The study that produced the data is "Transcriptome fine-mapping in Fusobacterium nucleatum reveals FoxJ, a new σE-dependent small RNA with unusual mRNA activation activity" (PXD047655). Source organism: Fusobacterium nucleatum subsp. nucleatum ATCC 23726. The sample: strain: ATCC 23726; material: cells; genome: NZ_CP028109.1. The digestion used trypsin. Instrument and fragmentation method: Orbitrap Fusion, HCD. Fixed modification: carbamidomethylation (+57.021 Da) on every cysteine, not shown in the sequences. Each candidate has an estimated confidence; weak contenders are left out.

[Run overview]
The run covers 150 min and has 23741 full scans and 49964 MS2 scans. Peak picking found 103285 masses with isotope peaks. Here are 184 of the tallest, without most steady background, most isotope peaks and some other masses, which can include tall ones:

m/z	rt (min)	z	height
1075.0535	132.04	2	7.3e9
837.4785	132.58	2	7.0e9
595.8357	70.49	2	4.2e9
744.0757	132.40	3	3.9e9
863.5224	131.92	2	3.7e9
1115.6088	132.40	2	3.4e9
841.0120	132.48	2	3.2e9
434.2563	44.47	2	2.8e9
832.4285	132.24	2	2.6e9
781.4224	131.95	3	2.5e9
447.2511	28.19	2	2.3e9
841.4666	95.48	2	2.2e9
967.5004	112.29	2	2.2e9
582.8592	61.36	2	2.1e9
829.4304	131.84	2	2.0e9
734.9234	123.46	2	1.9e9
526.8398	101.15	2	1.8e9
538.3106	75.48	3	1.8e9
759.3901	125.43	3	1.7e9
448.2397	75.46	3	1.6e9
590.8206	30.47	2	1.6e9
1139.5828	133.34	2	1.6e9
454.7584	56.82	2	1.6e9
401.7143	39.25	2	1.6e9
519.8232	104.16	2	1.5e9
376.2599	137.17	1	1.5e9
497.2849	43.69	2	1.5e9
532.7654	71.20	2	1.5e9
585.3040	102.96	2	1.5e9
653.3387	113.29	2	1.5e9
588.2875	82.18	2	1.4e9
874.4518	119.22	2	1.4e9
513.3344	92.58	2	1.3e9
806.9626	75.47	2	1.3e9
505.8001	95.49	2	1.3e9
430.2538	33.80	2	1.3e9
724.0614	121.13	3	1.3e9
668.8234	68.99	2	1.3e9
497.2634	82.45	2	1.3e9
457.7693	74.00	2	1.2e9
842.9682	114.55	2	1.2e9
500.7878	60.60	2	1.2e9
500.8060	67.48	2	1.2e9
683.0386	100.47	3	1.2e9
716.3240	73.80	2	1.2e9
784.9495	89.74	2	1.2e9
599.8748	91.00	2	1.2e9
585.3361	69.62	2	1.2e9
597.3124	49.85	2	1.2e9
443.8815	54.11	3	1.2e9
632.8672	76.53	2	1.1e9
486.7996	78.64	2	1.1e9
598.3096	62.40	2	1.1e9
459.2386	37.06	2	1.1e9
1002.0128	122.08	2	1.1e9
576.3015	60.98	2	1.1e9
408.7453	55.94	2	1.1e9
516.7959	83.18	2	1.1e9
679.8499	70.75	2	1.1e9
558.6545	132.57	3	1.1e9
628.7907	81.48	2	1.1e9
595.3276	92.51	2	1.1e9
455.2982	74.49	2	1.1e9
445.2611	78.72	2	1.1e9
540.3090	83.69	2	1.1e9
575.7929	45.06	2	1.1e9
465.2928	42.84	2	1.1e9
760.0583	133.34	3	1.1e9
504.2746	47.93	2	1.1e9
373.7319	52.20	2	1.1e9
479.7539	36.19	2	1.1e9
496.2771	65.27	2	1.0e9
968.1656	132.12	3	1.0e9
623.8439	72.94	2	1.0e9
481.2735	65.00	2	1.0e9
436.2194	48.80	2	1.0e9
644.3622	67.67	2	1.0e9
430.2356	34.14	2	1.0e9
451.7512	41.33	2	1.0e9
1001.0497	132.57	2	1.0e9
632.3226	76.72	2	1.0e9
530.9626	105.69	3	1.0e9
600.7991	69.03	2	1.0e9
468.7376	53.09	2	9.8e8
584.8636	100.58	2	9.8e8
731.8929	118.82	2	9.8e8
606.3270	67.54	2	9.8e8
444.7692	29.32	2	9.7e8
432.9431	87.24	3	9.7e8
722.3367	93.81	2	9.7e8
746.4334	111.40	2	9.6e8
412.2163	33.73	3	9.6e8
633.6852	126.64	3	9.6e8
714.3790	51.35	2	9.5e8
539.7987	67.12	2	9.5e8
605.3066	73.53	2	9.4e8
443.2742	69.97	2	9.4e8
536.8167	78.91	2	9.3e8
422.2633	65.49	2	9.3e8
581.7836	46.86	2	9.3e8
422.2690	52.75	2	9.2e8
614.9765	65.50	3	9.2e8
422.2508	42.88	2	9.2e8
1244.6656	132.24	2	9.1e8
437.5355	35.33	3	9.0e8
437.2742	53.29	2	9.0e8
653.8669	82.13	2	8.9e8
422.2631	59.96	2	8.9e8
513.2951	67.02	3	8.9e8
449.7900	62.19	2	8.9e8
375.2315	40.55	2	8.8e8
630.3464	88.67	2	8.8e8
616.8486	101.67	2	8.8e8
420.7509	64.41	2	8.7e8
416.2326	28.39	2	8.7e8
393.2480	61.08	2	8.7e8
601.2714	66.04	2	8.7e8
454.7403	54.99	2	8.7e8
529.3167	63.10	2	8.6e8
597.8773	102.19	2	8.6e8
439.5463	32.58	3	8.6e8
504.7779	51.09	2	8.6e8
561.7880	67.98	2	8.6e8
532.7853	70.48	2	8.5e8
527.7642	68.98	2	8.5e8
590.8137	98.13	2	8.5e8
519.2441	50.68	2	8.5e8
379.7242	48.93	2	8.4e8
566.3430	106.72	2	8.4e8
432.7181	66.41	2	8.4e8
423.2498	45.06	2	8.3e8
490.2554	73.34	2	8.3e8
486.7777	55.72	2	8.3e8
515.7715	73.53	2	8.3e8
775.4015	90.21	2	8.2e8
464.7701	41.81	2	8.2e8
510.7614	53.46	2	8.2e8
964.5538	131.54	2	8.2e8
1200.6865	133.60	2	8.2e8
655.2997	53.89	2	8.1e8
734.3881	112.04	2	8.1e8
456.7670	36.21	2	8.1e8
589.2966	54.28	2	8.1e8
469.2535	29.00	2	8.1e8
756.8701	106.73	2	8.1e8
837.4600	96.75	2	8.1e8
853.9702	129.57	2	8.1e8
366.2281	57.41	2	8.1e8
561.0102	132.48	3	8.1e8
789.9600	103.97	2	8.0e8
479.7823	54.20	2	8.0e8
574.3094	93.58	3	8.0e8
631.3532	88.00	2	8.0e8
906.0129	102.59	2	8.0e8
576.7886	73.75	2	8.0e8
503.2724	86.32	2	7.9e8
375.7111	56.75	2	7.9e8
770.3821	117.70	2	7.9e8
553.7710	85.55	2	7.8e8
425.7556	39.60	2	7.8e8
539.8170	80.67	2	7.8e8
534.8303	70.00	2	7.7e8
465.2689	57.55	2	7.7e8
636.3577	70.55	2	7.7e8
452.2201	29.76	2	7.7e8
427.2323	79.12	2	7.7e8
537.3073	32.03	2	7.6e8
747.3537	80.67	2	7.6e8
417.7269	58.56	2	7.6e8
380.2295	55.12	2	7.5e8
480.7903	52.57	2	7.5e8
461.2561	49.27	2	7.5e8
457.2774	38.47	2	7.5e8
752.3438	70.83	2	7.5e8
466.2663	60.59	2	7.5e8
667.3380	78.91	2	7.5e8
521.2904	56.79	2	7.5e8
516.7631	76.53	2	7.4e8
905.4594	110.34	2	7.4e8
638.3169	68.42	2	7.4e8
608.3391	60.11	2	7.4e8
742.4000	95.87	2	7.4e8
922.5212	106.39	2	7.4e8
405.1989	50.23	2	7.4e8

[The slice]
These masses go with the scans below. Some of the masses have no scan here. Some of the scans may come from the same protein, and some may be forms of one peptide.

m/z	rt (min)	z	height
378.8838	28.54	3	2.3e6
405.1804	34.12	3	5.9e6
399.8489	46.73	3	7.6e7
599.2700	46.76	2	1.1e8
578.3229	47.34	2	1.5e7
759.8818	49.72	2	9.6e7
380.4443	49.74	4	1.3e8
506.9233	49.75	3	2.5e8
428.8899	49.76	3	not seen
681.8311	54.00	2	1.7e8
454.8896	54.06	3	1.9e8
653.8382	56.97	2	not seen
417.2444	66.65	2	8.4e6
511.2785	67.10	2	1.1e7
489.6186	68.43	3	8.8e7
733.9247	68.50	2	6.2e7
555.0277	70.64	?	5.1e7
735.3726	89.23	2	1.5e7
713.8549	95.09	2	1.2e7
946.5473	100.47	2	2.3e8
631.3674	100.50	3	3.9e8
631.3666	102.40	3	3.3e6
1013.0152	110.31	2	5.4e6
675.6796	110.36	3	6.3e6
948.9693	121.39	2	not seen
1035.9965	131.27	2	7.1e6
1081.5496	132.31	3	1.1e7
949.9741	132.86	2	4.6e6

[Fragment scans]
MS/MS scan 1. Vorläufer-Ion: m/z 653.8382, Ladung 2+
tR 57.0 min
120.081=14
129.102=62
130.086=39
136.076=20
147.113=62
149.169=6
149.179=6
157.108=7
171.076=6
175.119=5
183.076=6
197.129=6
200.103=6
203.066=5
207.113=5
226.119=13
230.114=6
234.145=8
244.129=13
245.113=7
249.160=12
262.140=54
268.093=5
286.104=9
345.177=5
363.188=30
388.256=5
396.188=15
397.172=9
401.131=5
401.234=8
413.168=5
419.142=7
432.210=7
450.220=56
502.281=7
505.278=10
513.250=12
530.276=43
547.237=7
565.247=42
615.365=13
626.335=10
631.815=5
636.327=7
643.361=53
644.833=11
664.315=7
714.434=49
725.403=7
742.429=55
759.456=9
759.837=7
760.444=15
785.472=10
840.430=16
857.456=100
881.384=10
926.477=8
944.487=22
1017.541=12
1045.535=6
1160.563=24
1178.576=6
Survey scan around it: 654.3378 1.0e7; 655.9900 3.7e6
Fragment annotation: {"y_1+": 147.113, "y_2+": 262.140, "y_3+": 363.188, "y_4+": 450.220, "y_5+": 565.247, "y_6+": 664.315, "b_3+": 401.234, "b_4+": 530.276, "b_5+": 643.361, "b_6+": 742.429, "b_7+": 857.456, "b_8+": 944.487, "b_9+": 1045.535, "b_10+": 1160.563, "y_1-H2O+": 129.102, "y_1-NH3+": 130.086, "y_2-H2O+": 244.129, "y_2-NH3+": 245.113, "y_3-H2O+": 345.177, "y_4-H2O+": 432.210, "y_5-H2O+": 547.237, "b_4-NH3+": 513.250, "b_5-NH3+": 626.335, "b_6-NH3+": 725.403, "b_7-NH3+": 840.430, "b_8-H2O+": 926.477, "a_4+": 502.281, "a_5+": 615.365, "a_6+": 714.434, "a_9+": 1017.541, "precursor-H2O++": 644.833, "internal N(deam)S": 203.066, "internal N(deam)STD": 419.142}
Possible peptides: {"RMIELVN(deam)STDK": "confident, 99%"}
Source protein: Small ribosomal subunit protein uS10 (rpsJ, Q8RIF4)

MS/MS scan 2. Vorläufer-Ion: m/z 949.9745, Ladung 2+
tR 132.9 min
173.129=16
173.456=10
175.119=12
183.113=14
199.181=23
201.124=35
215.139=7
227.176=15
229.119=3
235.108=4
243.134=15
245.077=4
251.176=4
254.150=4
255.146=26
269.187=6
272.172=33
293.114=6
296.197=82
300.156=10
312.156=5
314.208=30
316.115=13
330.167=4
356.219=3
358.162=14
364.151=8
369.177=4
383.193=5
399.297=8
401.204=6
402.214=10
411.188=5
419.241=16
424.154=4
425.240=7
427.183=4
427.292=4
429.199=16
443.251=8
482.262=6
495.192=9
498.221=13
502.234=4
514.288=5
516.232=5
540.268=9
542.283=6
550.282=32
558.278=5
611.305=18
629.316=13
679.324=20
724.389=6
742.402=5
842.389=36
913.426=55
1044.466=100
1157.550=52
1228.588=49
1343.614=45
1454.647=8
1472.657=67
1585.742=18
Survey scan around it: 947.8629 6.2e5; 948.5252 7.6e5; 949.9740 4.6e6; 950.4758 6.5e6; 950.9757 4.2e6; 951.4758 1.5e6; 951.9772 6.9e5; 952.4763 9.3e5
Fragment annotation: {"y_1+": 175.119, "y_2+": 272.172, "y_3+": 419.241, "y_4+": 550.282, "y_5+": 679.324, "y_6+": 842.389, "y_7+": 913.426, "y_8+": 1044.466, "y_9+": 1157.550, "y_10+": 1228.588, "y_11+": 1343.614, "y_12+": 1472.657, "y_13+": 1585.742, "b_2+": 201.124, "b_3+": 314.208, "b_4+": 427.292, "b_7+": 742.402, "y_2-NH3+": 255.146, "y_3-NH3+": 402.214, "y_12-H2O+": 1454.647, "b_2-H2O+": 183.113, "b_3-H2O+": 296.197, "b_7-H2O+": 724.389, "a_2+": 173.129, "a_4+": 399.297, "internal LI-CO": 199.181, "internal IE-CO": 215.139, "internal LI": 227.176, "internal AY": 235.108, "internal IE": 243.134, "internal ED": 245.077, "internal YE": 293.114, "internal DAI": 300.156, "internal EDA": 316.115, "internal LIE": 356.219, "internal IED": 358.162, "internal AYE": 364.151, "internal YEM": 424.154, "internal IEDA": 429.199, "internal SLIE": 443.251, "internal MAYE": 495.192}
Possible peptides: {"ISLIEDAIMAYEMFPR": "confident, 99%"}
Source protein: ABC transporter, substrate-binding protein, family 5 (oppA2, D5RBS0)

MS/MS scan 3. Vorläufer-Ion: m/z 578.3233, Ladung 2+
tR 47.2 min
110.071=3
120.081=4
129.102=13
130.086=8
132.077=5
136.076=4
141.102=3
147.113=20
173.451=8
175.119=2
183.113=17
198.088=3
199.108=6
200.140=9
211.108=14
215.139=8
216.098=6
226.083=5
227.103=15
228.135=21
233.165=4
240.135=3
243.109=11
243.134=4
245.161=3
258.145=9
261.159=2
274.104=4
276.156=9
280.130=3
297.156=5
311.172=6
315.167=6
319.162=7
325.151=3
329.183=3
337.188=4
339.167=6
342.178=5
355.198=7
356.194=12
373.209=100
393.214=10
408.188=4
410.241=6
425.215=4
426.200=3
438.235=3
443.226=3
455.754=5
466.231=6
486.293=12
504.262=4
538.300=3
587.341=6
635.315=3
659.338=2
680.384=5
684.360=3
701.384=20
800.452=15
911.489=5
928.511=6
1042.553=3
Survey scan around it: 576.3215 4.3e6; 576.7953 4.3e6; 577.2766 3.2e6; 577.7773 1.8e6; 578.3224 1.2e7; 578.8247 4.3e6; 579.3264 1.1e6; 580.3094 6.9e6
Fragment annotation: {"y_1+": 147.113, "y_2+": 276.156, "y_3+": 373.209, "y_4+": 486.293, "y_5+": 587.341, "y_6+": 701.384, "y_7+": 800.452, "y_8+": 928.511, "y_9+": 1042.553, "b_2+": 228.135, "b_3+": 356.194, "y_1-H2O+": 129.102, "y_1-NH3+": 130.086, "y_2-H2O+": 258.145, "y_3-H2O+": 355.198, "y_6-NH3+": 684.360, "y_8-NH3+": 911.489, "y_8-H2O++": 455.754, "b_2-NH3+": 211.108, "b_3-NH3+": 339.167, "b_4-NH3+": 438.235, "a_2+": 200.140, "internal NT-H2O": 198.088, "internal PE-CO": 199.108, "internal TL": 215.139, "internal NT": 216.098, "internal PE": 227.103, "internal NQ": 243.109, "internal VNT-H2O": 297.156, "internal NTL-H2O": 311.172, "internal VNT": 315.167, "internal NTL": 329.183, "internal NQV": 342.178, "internal QVNT": 443.226}
Possible peptides: {"LNQVNTLPEK": "confident, 99%"}
Source protein: ABC transporter, substrate-binding protein, family 5 (oppA2, D5RBS0)

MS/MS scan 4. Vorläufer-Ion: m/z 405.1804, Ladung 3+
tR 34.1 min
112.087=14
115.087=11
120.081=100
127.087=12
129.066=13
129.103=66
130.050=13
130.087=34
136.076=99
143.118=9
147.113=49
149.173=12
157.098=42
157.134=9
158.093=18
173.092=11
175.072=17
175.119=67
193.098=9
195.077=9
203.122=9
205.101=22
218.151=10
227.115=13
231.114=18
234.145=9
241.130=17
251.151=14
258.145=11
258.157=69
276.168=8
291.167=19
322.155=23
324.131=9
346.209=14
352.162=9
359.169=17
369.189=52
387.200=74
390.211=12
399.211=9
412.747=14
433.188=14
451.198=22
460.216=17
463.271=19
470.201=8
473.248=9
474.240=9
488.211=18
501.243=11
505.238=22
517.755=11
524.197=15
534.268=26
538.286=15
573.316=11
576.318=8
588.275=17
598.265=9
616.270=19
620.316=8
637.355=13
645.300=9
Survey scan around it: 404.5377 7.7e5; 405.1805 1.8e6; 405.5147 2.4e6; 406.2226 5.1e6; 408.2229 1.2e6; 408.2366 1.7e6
Fragment annotation: {"y_1+": 175.119, "y_2+": 322.155, "y_3+": 451.198, "y_4+": 598.265, "b_3+": 359.169, "b_4+": 488.211, "b_5+": 616.270, "y_1-NH3+": 158.093, "y_2-CH4SO+": 258.157, "y_3-CH4SO+": 387.200, "y_3-H2O+": 433.188, "y_4-CH4SO+": 534.268, "b_4-H2O+": 470.201, "a_2+": 175.072, "a_4+": 460.216, "a_5+": 588.275, "internal SREQ": 501.243, "immonium R-NH3": 112.087, "immonium F": 120.081}
Possible peptides: {"DSREQFEM(ox)R": "confident, 99%"}
Source protein: Small ribosomal subunit protein uS10 (rpsJ, Q8RIF4)

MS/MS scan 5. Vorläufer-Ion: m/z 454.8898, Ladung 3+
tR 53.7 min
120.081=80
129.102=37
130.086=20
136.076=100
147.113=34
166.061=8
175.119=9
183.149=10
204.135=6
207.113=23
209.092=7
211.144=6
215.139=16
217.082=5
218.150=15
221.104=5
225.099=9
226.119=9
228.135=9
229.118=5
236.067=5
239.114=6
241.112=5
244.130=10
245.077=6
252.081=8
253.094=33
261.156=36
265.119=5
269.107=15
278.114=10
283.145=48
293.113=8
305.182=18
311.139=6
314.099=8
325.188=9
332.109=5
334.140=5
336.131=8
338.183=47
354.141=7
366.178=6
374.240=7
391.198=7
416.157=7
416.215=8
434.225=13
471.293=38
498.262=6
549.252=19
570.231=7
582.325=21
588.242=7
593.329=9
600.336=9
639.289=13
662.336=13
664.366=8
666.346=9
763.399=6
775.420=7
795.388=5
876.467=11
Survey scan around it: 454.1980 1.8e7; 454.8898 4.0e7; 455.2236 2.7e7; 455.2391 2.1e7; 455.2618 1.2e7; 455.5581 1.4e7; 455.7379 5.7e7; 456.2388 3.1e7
Fragment annotation: {"y_1+": 147.113, "y_2+": 218.150, "y_3+": 305.182, "y_4+": 434.225, "y_5+": 549.252, "y_6+": 662.336, "y_7+": 775.420, "y_8+": 876.467, "b_5+": 588.242, "y_1-H2O+": 129.102, "y_1-NH3+": 130.086, "y_4-H2O+": 416.215, "y_9-H2O++": 498.262, "b_5-H2O+": 570.231, "a_2+": 207.113, "internal DES-H2O": 314.099, "internal DES": 332.109, "internal DHT-H2O": 336.131, "internal DHT": 354.141, "internal YDH": 416.157, "immonium Y": 136.076}
Possible peptides: {"AYDHTLLDESAK": "confident, 99%"}
Source protein: Small ribosomal subunit protein uS10 (rpsJ, Q8RIF4)
Another precursor seems to contribute: FYEPINK [z=2] - y_2+ 261.156, b_2+ 311.139, y_3+ 374.240, y_4+ 471.293, y_5+ 600.336, y_6+ 763.399

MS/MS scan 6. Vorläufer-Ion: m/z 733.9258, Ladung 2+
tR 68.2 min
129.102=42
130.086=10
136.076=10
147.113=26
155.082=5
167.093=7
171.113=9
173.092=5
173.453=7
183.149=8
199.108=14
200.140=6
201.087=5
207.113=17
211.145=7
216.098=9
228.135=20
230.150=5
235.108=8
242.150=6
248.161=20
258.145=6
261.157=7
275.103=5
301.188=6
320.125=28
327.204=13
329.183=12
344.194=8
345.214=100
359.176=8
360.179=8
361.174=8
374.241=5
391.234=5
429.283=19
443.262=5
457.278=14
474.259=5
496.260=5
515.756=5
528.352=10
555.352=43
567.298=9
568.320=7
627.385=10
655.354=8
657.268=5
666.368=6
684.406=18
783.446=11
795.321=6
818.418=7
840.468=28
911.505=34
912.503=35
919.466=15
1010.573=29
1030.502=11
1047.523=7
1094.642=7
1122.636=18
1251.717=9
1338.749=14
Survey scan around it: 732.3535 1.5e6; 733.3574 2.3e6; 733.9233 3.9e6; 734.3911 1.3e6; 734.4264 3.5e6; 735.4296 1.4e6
Fragment annotation: {"y_1+": 147.113, "y_2+": 248.161, "y_3+": 345.214, "y_5+": 555.352, "y_7+": 783.446, "y_8+": 840.468, "y_9+": 911.505, "y_10+": 1010.573, "y_13+": 1251.717, "y_14+": 1338.749, "b_4+": 344.194, "b_5+": 457.278, "b_7+": 627.385, "b_8+": 684.406, "b_9++": 391.234, "b_10+": 912.503, "b_12+": 1122.636, "y_1-H2O+": 129.102, "y_1-NH3+": 130.086, "y_2-H2O+": 230.150, "y_3-H2O+": 327.204, "b_2-NH3+": 199.108, "a_5+": 429.283, "a_12+": 1094.642, "internal GP": 155.082, "internal VA": 171.113, "internal PL-CO": 183.149, "internal PL": 211.145, "internal SGA": 216.098, "internal VAG": 228.135, "internal GAI": 242.150, "internal SGAI": 329.183}
Possible peptides: {"KSGAIVAGPMPLPTK": "confident, 99%"}
Source protein: Small ribosomal subunit protein uS10 (rpsJ, Q8RIF4)

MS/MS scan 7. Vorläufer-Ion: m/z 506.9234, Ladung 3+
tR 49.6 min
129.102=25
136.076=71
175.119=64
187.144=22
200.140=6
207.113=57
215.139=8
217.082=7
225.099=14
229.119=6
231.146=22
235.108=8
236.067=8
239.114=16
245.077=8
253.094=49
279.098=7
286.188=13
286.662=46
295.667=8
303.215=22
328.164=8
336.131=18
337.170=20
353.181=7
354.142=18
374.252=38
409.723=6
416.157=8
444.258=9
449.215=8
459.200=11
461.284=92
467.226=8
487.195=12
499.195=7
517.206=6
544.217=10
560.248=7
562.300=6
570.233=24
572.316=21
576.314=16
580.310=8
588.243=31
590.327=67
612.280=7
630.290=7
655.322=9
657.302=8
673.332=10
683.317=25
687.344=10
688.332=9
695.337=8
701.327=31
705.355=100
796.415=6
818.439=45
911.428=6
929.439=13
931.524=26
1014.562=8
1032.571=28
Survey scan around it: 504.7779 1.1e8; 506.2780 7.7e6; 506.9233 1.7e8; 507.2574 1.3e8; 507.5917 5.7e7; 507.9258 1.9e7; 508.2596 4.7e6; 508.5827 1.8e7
Compared with scan 5, this peptide measures about 156.10 Da heavier. Shared peaks include scan 5's b_5+. Moved by the same mass: that scan's y_1+ to 303.215 (y_2+ here), y_2+ to 374.252 (y_3+ here), y_3+ to 461.284 (y_4+ here), y_4+ to 590.327 (y_5+ here), y_5+ to 705.355 (y_6+ here).
Fragment annotation: {"y_1+": 175.119, "y_2+": 303.215, "y_3+": 374.252, "y_4+": 461.284, "y_4++": 231.146, "y_5+": 590.327, "y_5++": 295.667, "y_6+": 705.355, "y_6++": 353.181, "y_7+": 818.439, "y_7++": 409.723, "y_8+": 931.524, "y_9+": 1032.571, "b_2+": 235.108, "b_4+": 487.195, "b_5+": 588.243, "b_6+": 701.327, "b_8+": 929.439, "y_2-NH3+": 286.188, "y_4-NH3+": 444.258, "y_5-H2O+": 572.316, "y_5-H2O++": 286.662, "y_6-H2O+": 687.344, "y_6-NH3+": 688.332, "y_9-H2O+": 1014.562, "y_10-H2O++": 576.314, "b_5-H2O+": 570.233, "b_6-H2O+": 683.317, "b_8-H2O+": 911.428, "a_2+": 207.113, "a_4+": 459.200, "a_5+": 560.248, "a_6+": 673.332, "internal TL-CO": 187.144, "internal AK": 200.140, "internal TL": 215.139, "internal ES": 217.082, "internal DH-CO": 225.099, "internal LD": 229.119, "internal HT": 239.114, "internal DE": 245.077, "internal DH": 253.094, "internal YD": 279.098, "internal DHT-H2O": 336.131, "internal DHT": 354.142, "internal YDH": 416.157, "internal DHTL": 467.226, "internal YDHT": 517.206, "immonium Y": 136.076}
Possible peptides: {"AYDHTLLDESAKR": "confident, 99%"}
Source protein: Small ribosomal subunit protein uS10 (rpsJ, Q8RIF4)

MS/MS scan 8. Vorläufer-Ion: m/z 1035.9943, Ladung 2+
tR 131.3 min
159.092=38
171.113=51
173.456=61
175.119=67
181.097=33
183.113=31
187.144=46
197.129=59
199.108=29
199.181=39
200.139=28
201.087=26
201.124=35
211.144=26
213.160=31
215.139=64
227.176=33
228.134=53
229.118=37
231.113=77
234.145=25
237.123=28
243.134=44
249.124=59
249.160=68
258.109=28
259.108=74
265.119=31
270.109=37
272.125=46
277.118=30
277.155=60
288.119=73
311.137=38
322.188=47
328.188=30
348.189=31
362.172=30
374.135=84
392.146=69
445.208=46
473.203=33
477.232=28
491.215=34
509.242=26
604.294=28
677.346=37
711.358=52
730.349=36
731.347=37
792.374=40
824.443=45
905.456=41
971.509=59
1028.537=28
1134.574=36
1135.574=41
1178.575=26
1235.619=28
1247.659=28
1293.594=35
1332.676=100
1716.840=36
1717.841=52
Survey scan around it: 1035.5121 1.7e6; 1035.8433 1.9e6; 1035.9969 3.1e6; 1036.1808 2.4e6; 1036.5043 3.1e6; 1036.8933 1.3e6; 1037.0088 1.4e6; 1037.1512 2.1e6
Fragment annotation: {"y_2+": 234.145, "y_3+": 348.189, "y_4+": 477.232, "y_6+": 677.346, "y_7+": 792.374, "y_8+": 905.456, "y_10+": 1178.575, "y_11+": 1293.594, "b_2+": 215.139, "b_2-H2O+": 197.129, "a_2+": 187.144, "immonium W": 159.092}
Possible peptides: {"ITADTYLDSWLDSLENSK": "confident, 99%"}
Source protein: ABC transporter, substrate-binding protein, family 5 (oppA2, D5RBS0)

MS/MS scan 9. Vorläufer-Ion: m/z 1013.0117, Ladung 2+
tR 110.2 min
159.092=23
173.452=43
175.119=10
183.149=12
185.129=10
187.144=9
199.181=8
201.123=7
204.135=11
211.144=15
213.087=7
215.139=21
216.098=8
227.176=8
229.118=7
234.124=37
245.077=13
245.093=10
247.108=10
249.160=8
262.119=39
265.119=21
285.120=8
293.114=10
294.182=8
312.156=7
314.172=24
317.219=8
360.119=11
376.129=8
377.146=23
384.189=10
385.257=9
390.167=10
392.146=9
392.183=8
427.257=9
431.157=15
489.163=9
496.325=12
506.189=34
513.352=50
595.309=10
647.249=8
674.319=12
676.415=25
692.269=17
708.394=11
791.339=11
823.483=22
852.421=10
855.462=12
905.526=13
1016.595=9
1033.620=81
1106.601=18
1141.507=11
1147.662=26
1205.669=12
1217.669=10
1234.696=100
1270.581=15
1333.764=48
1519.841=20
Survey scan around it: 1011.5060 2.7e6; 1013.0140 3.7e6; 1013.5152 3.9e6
Fragment annotation: {"y_4+": 513.352, "y_5+": 676.415, "y_6+": 823.483, "y_8+": 1033.620, "y_9+": 1147.662, "y_10+": 1234.696, "y_11+": 1333.764, "y_12+": 1519.841, "b_2+": 262.119, "b_3+": 377.146, "b_4+": 506.189, "b_5+": 692.269, "b_6+": 791.339, "y_4-NH3+": 496.325, "y_8-NH3+": 1016.595, "y_10-NH3+": 1217.669, "b_2-NH3+": 245.093, "b_3-NH3+": 360.119, "b_4-NH3+": 489.163, "a_2+": 234.124, "internal PI-CO": 183.149, "internal PI": 211.144, "internal DE": 245.077, "internal FDE": 392.146, "internal DEW": 431.157, "immonium W": 159.092}
Possible peptides: {"NFDEWVSNPIFYPIRK": "confident, 99%"}
Source protein: ABC transporter, substrate-binding protein, family 5 (oppA2, D5RBS0)

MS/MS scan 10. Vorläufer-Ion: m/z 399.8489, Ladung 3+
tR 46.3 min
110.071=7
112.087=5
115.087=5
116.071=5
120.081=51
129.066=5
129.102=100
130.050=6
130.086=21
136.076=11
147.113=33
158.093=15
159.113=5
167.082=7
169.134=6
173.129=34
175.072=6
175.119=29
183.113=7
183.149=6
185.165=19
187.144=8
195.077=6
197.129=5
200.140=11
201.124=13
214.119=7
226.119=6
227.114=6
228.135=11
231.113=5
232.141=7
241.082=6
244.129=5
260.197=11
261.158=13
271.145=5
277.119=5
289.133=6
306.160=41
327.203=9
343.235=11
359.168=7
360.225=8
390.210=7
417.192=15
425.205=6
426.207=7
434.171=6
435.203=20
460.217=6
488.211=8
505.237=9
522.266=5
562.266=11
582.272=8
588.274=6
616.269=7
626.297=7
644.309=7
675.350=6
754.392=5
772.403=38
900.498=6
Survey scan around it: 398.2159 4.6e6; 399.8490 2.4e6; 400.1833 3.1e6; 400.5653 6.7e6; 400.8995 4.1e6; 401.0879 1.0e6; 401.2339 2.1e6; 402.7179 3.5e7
Compared with scan 4, this peptide measures about 15.99 Da lighter. The peaks in common include that scan's b_3+, b_4+, b_5+ and y_1+. Shifted by that mass: scan 4's y_2+ to 306.160, y_3+ to 435.203, y_4+ to 582.272.
Fragment annotation: {"y_1+": 175.119, "y_2+": 306.160, "y_3+": 435.203, "y_4+": 582.272, "b_3+": 359.168, "b_4+": 488.211, "b_5+": 616.269, "y_1-NH3+": 158.093, "y_2-NH3+": 289.133, "y_3-H2O+": 417.192, "a_2+": 175.072, "a_4+": 460.217, "a_5+": 588.274, "immonium R-NH3": 112.087, "immonium F": 120.081}
Possible peptides: {"DSREQFEMR": "confident, 99%"}
Source protein: Small ribosomal subunit protein uS10 (rpsJ, Q8RIF4)

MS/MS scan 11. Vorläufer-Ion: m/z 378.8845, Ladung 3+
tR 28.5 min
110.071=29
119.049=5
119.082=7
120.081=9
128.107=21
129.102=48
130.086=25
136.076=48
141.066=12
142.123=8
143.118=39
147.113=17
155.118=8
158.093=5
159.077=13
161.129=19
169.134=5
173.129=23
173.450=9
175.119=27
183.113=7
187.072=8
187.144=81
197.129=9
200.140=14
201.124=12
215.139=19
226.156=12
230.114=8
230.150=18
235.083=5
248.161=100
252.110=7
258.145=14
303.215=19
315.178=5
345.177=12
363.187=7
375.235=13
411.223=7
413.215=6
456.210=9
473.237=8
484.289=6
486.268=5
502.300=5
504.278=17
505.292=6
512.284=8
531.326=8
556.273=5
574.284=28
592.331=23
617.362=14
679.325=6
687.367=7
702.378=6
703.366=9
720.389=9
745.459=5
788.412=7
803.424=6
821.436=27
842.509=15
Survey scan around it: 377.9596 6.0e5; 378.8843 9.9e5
Fragment annotation: no ion series assigned
Possible peptides: unidentified

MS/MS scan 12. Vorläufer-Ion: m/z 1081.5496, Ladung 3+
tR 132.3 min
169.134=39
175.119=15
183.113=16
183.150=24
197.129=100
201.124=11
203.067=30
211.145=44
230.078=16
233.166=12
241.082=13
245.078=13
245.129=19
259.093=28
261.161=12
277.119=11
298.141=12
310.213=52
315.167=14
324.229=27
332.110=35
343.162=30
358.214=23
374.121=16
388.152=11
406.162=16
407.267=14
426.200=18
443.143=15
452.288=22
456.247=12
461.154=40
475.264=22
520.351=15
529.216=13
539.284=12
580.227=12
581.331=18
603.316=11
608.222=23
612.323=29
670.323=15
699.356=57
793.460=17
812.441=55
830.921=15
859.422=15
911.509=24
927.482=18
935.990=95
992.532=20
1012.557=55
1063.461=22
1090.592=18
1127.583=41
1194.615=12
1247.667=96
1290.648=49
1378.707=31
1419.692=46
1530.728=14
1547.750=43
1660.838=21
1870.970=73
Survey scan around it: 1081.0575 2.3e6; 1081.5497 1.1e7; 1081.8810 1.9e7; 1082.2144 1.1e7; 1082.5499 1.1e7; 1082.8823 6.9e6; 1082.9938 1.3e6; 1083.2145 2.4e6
Fragment annotation: {"y_1+": 175.119, "y_4+": 475.264, "y_5+": 612.323, "y_6+": 699.356, "y_7+": 812.441, "y_8+": 911.509, "y_9+": 1012.557, "y_10+": 1127.583, "y_11+": 1290.648, "y_12+": 1419.692, "y_13+": 1547.750, "y_14+": 1660.838, "y_14++": 830.921, "y_16+": 1870.970, "y_16++": 935.990, "y_17++": 992.532, "y_19++": 1090.592, "b_2+": 203.067, "b_3+": 332.110, "b_4+": 461.154, "b_5+": 608.222, "b_9+": 1063.461, "y_13-NH3+": 1530.728, "y_16-NH3++": 927.482, "b_4-H2O+": 443.143, "a_5+": 580.227, "internal PV-CO": 169.134, "internal TV-H2O": 183.113, "internal LP-CO": 183.150, "internal PV": 197.129, "internal TV": 201.124, "internal LP": 211.145, "internal DN": 230.078, "internal FL-CO": 233.166, "internal EE-H2O": 241.082, "internal DE": 245.078, "internal EE": 259.093, "internal FL": 261.161, "internal EF": 277.119, "internal LPV": 310.213, "internal IPL": 324.229, "internal LDN": 343.162, "internal DEE": 374.121, "internal EEF-H2O": 388.152, "internal EEF": 406.162, "internal PVIP": 407.267, "internal PLLQ": 452.288, "internal LDNL": 456.247, "internal PVIPL": 520.351, "internal PLLQE": 581.331}
Possible peptides: {"SDEEFLDNLPVIPLLQEYDTVLSHSNVR": "confident, 99%"}
Source protein: ABC transporter, substrate-binding protein, family 5 (oppA2, D5RBS0)

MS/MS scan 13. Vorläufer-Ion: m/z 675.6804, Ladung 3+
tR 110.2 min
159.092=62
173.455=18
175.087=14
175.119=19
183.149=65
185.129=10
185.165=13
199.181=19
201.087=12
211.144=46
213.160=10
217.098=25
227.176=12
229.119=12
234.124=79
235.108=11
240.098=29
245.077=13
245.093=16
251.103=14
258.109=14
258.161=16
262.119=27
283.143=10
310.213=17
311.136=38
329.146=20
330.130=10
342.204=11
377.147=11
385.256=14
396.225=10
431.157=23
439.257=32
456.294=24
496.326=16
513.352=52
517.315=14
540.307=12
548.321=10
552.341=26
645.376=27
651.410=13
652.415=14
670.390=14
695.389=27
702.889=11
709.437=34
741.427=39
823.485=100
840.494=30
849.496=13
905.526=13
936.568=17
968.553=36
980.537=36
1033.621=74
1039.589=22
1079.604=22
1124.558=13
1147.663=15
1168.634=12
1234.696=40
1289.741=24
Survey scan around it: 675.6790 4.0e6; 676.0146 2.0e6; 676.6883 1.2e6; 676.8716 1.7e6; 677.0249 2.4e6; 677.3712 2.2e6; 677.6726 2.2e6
Same neutral mass as scan 9, at another charge and at about the same time. Recurring here: scan 9's b_2+, b_3+, y_4+, y_6+, y_8+, y_9+ and y_10+.
Fragment annotation: {"y_4+": 513.352, "y_6+": 823.485, "y_7+": 936.568, "y_8+": 1033.621, "y_8++": 517.315, "y_9+": 1147.663, "y_10+": 1234.696, "b_2+": 262.119, "b_3+": 377.147, "y_4-NH3+": 496.326, "b_2-NH3+": 245.093, "a_2+": 234.124, "internal DEW": 431.157, "immonium W": 159.092}
Possible peptides: {"NFDEWVSNPIFYPIRK": "confident, 99%"}
Source protein: ABC transporter, substrate-binding protein, family 5 (oppA2, D5RBS0)

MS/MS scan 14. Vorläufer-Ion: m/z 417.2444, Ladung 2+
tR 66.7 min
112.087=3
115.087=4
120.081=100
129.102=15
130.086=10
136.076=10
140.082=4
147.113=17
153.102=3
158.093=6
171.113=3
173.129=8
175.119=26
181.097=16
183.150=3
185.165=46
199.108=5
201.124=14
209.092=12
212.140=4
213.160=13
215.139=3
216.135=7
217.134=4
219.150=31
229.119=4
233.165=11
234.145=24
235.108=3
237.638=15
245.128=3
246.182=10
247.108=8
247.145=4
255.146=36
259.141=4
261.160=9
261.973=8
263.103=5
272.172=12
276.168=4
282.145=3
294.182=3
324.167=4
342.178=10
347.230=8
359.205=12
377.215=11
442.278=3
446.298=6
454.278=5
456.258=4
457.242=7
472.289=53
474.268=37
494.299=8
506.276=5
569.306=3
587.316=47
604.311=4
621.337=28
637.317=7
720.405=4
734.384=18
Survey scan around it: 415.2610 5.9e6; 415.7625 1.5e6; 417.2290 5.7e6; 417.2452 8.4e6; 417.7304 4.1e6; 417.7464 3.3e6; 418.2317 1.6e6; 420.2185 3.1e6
Fragment annotation: {"y_1+": 175.119, "y_2+": 276.168, "y_3+": 377.215, "y_4+": 474.268, "y_4++": 237.638, "y_5+": 621.337, "y_6+": 720.405, "b_2+": 213.160, "y_1-NH3+": 158.093, "y_2-NH3+": 259.141, "y_3-H2O+": 359.205, "y_4-H2O+": 456.258, "y_4-NH3+": 457.242, "y_5-NH3+": 604.311, "a_2+": 185.165, "immonium R-NH3": 112.087, "immonium F": 120.081}
Possible peptides: {"LVFPTTR": "fairly confident, 90%"}
Source protein: ABC transporter, substrate-binding protein, family 5 (oppA2, D5RBS0)

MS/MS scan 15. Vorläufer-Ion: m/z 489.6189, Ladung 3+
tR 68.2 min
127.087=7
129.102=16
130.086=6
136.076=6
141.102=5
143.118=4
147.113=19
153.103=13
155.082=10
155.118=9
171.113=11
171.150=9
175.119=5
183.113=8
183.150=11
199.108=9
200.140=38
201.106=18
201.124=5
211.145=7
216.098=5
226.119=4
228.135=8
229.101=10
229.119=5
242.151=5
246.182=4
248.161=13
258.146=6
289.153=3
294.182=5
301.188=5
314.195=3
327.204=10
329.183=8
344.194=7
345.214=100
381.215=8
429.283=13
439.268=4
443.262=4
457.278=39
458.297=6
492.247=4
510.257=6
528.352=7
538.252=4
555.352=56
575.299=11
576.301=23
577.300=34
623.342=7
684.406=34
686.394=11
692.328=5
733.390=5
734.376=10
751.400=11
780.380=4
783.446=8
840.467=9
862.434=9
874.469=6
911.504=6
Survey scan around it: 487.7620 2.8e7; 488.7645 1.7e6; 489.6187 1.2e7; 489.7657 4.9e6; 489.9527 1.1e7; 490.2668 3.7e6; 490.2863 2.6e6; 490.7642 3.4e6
The same neutral mass as scan 6, in a different charge state and at about the same time. Shared peaks include scan 6's b_8+, y_1+, y_2+, y_3+, y_5+, y_7+, y_8+ and y_9+.
Fragment annotation: {"y_1+": 147.113, "y_2+": 248.161, "y_3+": 345.214, "y_4+": 458.297, "y_5+": 555.352, "y_6+": 686.394, "y_7+": 783.446, "y_8+": 840.467, "y_9+": 911.504, "b_4+": 344.194, "b_5+": 457.278, "b_7++": 314.195, "b_8+": 684.406, "y_1-H2O+": 129.102, "y_1-NH3+": 130.086, "y_3-H2O+": 327.204, "b_2-NH3+": 199.108, "b_5-H2O+": 439.268, "a_5+": 429.283, "internal GP-CO": 127.087, "internal VA-CO": 143.118, "internal GP": 155.082, "internal VA": 171.113, "internal PL-CO": 183.150, "internal PM-CO": 201.106, "internal PL": 211.145, "internal SGA": 216.098, "internal AGP": 226.119, "internal VAG": 228.135, "internal PM": 229.101, "internal GAI": 242.151, "internal SGAI": 329.183}
Possible peptides: {"KSGAIVAGPMPLPTK": "confident, 99%"}
Source protein: Small ribosomal subunit protein uS10 (rpsJ, Q8RIF4)

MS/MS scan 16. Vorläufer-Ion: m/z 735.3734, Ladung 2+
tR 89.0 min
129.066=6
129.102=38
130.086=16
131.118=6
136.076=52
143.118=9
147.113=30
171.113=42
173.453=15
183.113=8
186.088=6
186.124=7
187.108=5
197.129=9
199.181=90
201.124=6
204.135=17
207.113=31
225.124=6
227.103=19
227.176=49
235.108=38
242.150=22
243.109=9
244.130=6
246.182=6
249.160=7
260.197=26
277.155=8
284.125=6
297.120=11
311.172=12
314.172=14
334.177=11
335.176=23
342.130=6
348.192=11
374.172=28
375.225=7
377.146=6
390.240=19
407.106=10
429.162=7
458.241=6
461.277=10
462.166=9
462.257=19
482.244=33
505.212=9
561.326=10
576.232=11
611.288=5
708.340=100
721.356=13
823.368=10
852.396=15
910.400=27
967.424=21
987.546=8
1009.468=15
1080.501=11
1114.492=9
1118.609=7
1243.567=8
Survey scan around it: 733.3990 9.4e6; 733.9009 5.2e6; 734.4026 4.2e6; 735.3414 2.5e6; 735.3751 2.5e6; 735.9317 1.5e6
Fragment annotation: {"y_1+": 147.113, "y_2+": 204.135, "y_3+": 335.176, "y_4+": 482.244, "y_5+": 611.288, "y_6+": 708.340, "y_7+": 823.368, "y_8+": 910.400, "y_9+": 1009.468, "y_10+": 1080.501, "y_11+": 1243.567, "b_2+": 227.176, "b_3+": 390.240, "b_4+": 461.277, "y_1-H2O+": 129.102, "y_1-NH3+": 130.086, "y_2-H2O+": 186.124, "y_2-NH3+": 187.108, "a_2+": 199.181, "internal AV-CO": 143.118, "internal AV": 171.113, "internal YA-CO": 207.113, "internal PE": 227.103, "internal YA": 235.108, "internal IY-CO": 249.160, "internal IY": 277.155, "internal YAV": 334.177, "internal DPE": 342.130, "internal IYA": 348.192, "internal PEF": 374.172, "internal SDPE": 429.162, "internal PEFM": 505.212, "immonium Y": 136.076}
Possible peptides: {"LIYAVSDPEFMGK": "confident, 99%"}
Source protein: ABC transporter, substrate-binding protein, family 5 (oppA2, D5RBS0)

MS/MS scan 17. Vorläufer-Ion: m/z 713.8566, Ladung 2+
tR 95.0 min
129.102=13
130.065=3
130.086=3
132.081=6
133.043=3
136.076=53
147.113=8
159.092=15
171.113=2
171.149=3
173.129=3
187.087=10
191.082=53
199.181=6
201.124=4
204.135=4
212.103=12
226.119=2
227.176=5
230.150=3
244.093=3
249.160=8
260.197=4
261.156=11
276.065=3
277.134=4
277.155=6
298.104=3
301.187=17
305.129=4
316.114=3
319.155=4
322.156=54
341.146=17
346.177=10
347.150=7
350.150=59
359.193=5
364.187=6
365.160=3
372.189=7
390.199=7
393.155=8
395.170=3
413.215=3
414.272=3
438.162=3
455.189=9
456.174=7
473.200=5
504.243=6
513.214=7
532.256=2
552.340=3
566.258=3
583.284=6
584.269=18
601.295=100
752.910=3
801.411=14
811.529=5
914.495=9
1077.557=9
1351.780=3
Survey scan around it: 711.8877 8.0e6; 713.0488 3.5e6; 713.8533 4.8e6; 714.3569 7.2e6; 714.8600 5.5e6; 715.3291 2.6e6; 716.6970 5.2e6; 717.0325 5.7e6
Fragment annotation: {"y_1+": 147.113, "y_2+": 261.156, "y_3+": 390.199, "y_4+": 504.243, "y_5+": 601.295, "y_7+": 801.411, "y_8+": 914.495, "y_9+": 1077.557, "b_2+": 350.150, "b_3+": 513.214, "y_1-H2O+": 129.102, "y_1-NH3+": 130.086, "y_3-H2O+": 372.189, "y_5-H2O+": 583.284, "y_5-NH3+": 584.269, "a_2+": 322.156, "internal IS-CO": 173.129, "internal IS": 201.124, "internal PN": 212.103, "internal NE": 244.093, "internal YI-CO": 249.160, "internal YI": 277.155, "internal PNE": 341.146, "internal YIS-H2O": 346.177, "internal YIS": 364.187, "internal PNEN": 455.189, "immonium Y": 136.076, "immonium W": 159.092}
Possible peptides: {"YWYISIPNENK": "confident, 99%"}
Source protein: ABC transporter, substrate-binding protein, family 5 (oppA2, D5RBS0)

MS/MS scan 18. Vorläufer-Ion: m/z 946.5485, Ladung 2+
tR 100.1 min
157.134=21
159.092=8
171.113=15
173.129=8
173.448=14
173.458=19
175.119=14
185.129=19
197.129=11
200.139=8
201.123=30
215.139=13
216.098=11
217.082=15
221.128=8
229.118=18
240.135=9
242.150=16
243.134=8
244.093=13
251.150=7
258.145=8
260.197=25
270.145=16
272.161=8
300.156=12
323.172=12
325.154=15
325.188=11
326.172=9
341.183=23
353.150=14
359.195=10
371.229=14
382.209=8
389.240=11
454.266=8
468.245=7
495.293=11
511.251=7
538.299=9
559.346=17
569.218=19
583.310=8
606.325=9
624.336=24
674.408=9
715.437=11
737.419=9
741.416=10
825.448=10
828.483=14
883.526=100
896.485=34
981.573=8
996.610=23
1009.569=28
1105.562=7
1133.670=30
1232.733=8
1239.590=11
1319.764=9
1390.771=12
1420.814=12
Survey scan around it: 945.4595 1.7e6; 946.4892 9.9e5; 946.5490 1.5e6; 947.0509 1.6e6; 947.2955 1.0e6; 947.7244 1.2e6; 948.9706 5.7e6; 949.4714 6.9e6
Fragment annotation: {"y_2+": 260.197, "y_3+": 389.240, "y_5+": 559.346, "y_7+": 715.437, "y_9+": 883.526, "y_10+": 996.610, "y_11+": 1133.670, "y_12+": 1232.733, "y_13+": 1319.764, "y_14+": 1420.814, "b_2+": 185.129, "b_3+": 272.161, "b_4+": 359.195, "b_9+": 896.485, "b_10+": 1009.569, "b_15+": 1390.771, "y_3-H2O+": 371.229, "b_4-H2O+": 341.183, "b_5-H2O+": 454.266, "b_8-H2O+": 741.416, "a_2+": 157.134, "a_10+": 981.573, "internal GI": 171.113, "internal IS-CO": 173.129, "internal LT-H2O": 197.129, "internal IS": 201.123, "internal LT": 215.139, "internal IE": 243.134, "internal HL": 251.150, "internal GIE": 300.156, "internal PAGV": 325.188, "internal PAGVG": 382.209, "internal PAGVGI": 495.293}
Possible peptides: {"AISSLTSVHLPAGVGIEIK": "confident, 99%"}
Source protein: Small ribosomal subunit protein uS10 (rpsJ, Q8RIF4)

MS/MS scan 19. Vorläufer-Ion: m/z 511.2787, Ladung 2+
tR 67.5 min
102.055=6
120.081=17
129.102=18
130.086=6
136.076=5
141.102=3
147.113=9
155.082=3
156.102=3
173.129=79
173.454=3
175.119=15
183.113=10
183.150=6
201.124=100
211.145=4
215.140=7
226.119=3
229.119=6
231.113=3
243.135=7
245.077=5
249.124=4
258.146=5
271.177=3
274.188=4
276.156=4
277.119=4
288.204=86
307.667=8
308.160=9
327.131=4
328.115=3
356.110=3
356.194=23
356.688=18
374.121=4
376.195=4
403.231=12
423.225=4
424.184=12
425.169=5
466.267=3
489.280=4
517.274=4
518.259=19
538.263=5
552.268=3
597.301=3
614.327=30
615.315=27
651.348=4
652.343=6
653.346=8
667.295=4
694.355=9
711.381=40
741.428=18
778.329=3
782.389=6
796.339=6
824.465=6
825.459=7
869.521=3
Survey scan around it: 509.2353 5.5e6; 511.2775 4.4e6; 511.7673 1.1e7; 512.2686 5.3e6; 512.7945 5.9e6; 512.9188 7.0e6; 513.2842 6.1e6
Fragment annotation: no ion series assigned
Possible peptides: not identified

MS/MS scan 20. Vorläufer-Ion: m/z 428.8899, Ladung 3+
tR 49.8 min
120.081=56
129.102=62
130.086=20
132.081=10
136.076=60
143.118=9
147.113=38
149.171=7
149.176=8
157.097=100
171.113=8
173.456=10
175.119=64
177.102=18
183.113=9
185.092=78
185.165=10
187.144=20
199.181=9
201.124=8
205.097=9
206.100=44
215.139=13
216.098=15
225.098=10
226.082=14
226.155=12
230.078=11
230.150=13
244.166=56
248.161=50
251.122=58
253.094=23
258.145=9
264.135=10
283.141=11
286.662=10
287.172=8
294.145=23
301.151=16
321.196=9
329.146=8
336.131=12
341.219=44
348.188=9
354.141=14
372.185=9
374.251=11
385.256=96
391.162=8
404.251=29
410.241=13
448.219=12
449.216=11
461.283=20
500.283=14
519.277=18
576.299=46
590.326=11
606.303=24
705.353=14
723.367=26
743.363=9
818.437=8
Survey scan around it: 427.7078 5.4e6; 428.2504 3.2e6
Compared with scan 7, the neutral mass is about 234.10 Da lighter. Shared peaks include that scan's y_1+, y_3+, y_4+, y_5+, y_6+ and y_7+. Moved by the same mass: scan 7's b_4+ to 253.094 (b_2+ here), b_5+ to 354.141 (b_3+ here).
Fragment annotation: {"y_1+": 175.119, "y_3+": 374.251, "y_4+": 461.283, "y_5+": 590.326, "y_6+": 705.353, "y_7+": 818.437, "b_2+": 253.094, "b_3+": 354.141, "y_5-H2O++": 286.662, "b_3-H2O+": 336.131, "b_4-H2O+": 449.216, "a_2+": 225.098}
Possible peptides: {"DHTLLDESAKR": "fairly confident, 90%"}
Source protein: Small ribosomal subunit protein uS10 (rpsJ, Q8RIF4)

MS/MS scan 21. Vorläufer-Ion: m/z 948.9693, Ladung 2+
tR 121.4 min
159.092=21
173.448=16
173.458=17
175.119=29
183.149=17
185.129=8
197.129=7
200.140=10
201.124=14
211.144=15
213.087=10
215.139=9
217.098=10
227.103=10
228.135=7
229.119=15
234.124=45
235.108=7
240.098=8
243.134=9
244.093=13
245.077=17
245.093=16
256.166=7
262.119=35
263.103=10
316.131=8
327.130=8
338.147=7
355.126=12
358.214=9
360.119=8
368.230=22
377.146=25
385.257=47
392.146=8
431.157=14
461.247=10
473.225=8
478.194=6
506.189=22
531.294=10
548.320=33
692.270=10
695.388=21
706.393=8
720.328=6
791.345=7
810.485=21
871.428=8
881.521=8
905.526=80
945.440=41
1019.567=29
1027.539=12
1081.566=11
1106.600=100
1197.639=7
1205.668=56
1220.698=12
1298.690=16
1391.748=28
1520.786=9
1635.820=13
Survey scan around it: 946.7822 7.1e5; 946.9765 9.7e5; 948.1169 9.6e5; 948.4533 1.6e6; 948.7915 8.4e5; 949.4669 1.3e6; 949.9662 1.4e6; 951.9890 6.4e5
Against scan 9, this peptide measures about 128.08 Da lighter. Shared peaks include that scan's b_2+, b_3+, b_4+ and b_5+. Shifted by that mass: scan 9's y_4+ to 385.257 (y_3+ here), y_5+ to 548.320 (y_4+ here), y_6+ to 695.388 (y_5+ here), y_8+ to 905.526 (y_7+ here), y_9+ to 1019.567 (y_8+ here).
Fragment annotation: {"y_1+": 175.119, "y_3+": 385.257, "y_4+": 548.320, "y_5+": 695.388, "y_7+": 905.526, "y_8+": 1019.567, "y_9+": 1106.600, "y_10+": 1205.668, "y_11+": 1391.748, "y_12+": 1520.786, "y_13+": 1635.820, "b_2+": 262.119, "b_3+": 377.146, "b_4+": 506.189, "b_5+": 692.270, "y_3-NH3+": 368.230, "y_4-NH3+": 531.294, "b_2-NH3+": 245.093, "b_3-NH3+": 360.119, "a_2+": 234.124, "a_4+": 478.194, "internal PI-CO": 183.149, "internal PI": 211.144, "internal FD-CO": 235.108, "internal DE": 245.077, "internal FD": 263.103, "internal EW": 316.131, "internal PIF": 358.214, "internal FDE": 392.146, "internal DEW": 431.157, "immonium W": 159.092}
Possible peptides: {"NFDEWVSNPIFYPIR": "confident, 99%"}
Source protein: ABC transporter, substrate-binding protein, family 5 (oppA2, D5RBS0)

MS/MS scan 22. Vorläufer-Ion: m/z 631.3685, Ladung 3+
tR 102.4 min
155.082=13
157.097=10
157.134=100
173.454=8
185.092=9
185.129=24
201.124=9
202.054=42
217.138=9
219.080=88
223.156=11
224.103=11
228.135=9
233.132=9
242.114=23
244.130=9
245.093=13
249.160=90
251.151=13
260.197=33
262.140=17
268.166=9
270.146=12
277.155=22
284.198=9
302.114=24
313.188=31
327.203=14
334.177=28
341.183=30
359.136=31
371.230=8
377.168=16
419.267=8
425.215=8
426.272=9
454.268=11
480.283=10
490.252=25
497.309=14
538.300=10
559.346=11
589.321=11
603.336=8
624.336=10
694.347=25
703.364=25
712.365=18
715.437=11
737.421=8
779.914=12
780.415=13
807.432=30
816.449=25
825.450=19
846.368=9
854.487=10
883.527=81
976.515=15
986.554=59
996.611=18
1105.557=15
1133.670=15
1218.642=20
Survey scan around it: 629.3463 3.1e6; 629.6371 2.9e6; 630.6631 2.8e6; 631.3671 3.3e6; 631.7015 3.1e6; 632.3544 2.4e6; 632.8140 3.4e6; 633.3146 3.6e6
Same neutral mass as scan 18, at another charge, but 2 min later. Shared peaks include scan 18's b_2+, y_2+, y_5+, y_7+, y_9+, y_10+ and y_11+.
Fragment annotation: {"y_2+": 260.197, "y_5+": 559.346, "y_7+": 715.437, "y_9+": 883.527, "y_10+": 996.611, "y_11+": 1133.670, "y_17++": 854.487, "b_2+": 185.129, "y_3-H2O+": 371.230, "b_4-H2O+": 341.183, "b_5-H2O+": 454.268, "a_2+": 157.134, "internal AGV": 228.135, "internal GVGI": 327.203, "internal TSVH": 425.215}
Possible peptides: {"AISSLTSVHLPAGVGIEIK": "fairly confident, 90%"}
Source protein: Small ribosomal subunit protein uS10 (rpsJ, Q8RIF4)
Another precursor seems to contribute: YLGLINVIDDK [z=2] - y_2+ 262.140, b_2+ 277.155, b_3+ 334.177, y_3+ 377.168, y_4+ 490.252, y_5+ 589.321, y_6+ 703.364, y_7+ 816.449, y_9+ 986.554

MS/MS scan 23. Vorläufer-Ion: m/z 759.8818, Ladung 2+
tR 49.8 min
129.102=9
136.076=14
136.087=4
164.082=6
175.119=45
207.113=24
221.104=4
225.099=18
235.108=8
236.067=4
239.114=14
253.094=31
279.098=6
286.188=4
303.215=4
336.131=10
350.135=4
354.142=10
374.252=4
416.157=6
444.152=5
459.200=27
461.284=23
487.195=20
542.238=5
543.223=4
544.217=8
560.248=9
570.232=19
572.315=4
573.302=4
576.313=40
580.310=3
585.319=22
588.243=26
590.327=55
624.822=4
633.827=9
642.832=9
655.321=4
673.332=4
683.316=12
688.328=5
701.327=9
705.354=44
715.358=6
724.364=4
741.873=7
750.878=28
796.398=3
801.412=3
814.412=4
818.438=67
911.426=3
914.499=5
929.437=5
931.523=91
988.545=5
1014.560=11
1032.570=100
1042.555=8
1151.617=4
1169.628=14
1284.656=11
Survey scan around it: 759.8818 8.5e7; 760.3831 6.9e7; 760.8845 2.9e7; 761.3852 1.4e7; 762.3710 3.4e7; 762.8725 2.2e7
Same neutral mass as scan 7, at another charge and at about the same time. Shared peaks include scan 7's y_2+, y_3+, y_4+, y_5+, y_6+, y_7+, y_8+ and y_9+.
Fragment annotation: {"y_1+": 175.119, "y_2+": 303.215, "y_3+": 374.252, "y_4+": 461.284, "y_5+": 590.327, "y_6+": 705.354, "y_7+": 818.438, "y_8+": 931.523, "y_9+": 1032.570, "y_10+": 1169.628, "y_10++": 585.319, "y_11+": 1284.656, "y_11++": 642.832, "y_12++": 724.364, "b_2+": 235.108, "b_3+": 350.135, "b_4+": 487.195, "b_5+": 588.243, "b_6+": 701.327, "b_7+": 814.412, "b_8+": 929.437, "y_2-NH3+": 286.188, "y_5-H2O+": 572.315, "y_5-NH3+": 573.302, "y_6-NH3+": 688.328, "y_7-NH3+": 801.412, "y_8-NH3+": 914.499, "y_9-H2O+": 1014.560, "y_10-H2O+": 1151.617, "y_10-H2O++": 576.313, "y_11-H2O++": 633.827, "y_12-H2O++": 715.358, "b_5-H2O+": 570.232, "b_6-H2O+": 683.316, "b_7-H2O+": 796.398, "b_8-H2O+": 911.426, "a_2+": 207.113, "a_4+": 459.200, "a_5+": 560.248, "a_6+": 673.332, "precursor-H2O++": 750.878, "internal HT-H2O": 221.104, "internal DH-CO": 225.099, "internal HT": 239.114, "internal DH": 253.094, "internal YD": 279.098, "internal DHT-H2O": 336.131, "internal DHT": 354.142, "internal YDH": 416.157, "immonium Y": 136.076}
Possible peptides: {"AYDHTLLDESAKR": "confident, 99%"}
Source protein: Small ribosomal subunit protein uS10 (rpsJ, Q8RIF4)

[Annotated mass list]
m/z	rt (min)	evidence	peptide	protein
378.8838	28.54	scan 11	unassigned	-
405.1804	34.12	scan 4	DSREQFEM(ox)R	rpsJ
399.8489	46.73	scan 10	DSREQFEMR	rpsJ
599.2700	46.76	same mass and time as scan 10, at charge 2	DSREQFEMR	rpsJ
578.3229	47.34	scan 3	LNQVNTLPEK	oppA2
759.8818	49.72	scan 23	AYDHTLLDESAKR	rpsJ
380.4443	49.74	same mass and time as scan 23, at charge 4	AYDHTLLDESAKR	rpsJ
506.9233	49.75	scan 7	AYDHTLLDESAKR	rpsJ
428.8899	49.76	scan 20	DHTLLDESAKR	rpsJ
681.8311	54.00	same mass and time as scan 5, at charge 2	AYDHTLLDESAK	rpsJ
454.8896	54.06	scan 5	AYDHTLLDESAK	rpsJ
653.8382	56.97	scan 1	RMIELVN(deam)STDK	rpsJ
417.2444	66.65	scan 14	LVFPTTR	oppA2
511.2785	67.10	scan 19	unassigned	-
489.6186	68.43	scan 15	KSGAIVAGPMPLPTK	rpsJ
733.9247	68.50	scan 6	KSGAIVAGPMPLPTK	rpsJ
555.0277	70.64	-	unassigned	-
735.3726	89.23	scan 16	LIYAVSDPEFMGK	oppA2
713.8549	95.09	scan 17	YWYISIPNENK	oppA2
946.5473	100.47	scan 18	AISSLTSVHLPAGVGIEIK	rpsJ
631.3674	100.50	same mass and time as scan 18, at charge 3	AISSLTSVHLPAGVGIEIK	rpsJ
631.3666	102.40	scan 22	AISSLTSVHLPAGVGIEIK	rpsJ
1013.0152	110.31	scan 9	NFDEWVSNPIFYPIRK	oppA2
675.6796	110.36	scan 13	NFDEWVSNPIFYPIRK	oppA2
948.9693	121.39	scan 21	NFDEWVSNPIFYPIR	oppA2
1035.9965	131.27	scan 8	ITADTYLDSWLDSLENSK	oppA2
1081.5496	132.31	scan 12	SDEEFLDNLPVIPLLQEYDTVLSHSNVR	oppA2
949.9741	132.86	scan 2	ISLIEDAIMAYEMFPR	oppA2

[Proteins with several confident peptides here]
- Scans 1, 4, 5, 6, 7, 10, 15, 18, 20, 22 and 23: 7 peptides of Small ribosomal subunit protein uS10 (rpsJ, Q8RIF4). These scans cover residues 12-24, 31-45, 60-68 and 72-101 of its 103 residues.
- Scans 2, 3, 8, 9, 12, 13, 14, 16, 17 and 21: 9 peptides of ABC transporter, substrate-binding protein, family 5 (oppA2, D5RBS0). These scans cover residues 106-123, 168-183, 230-245, 263-290, 302-314 and 429-456 of its 474 residues.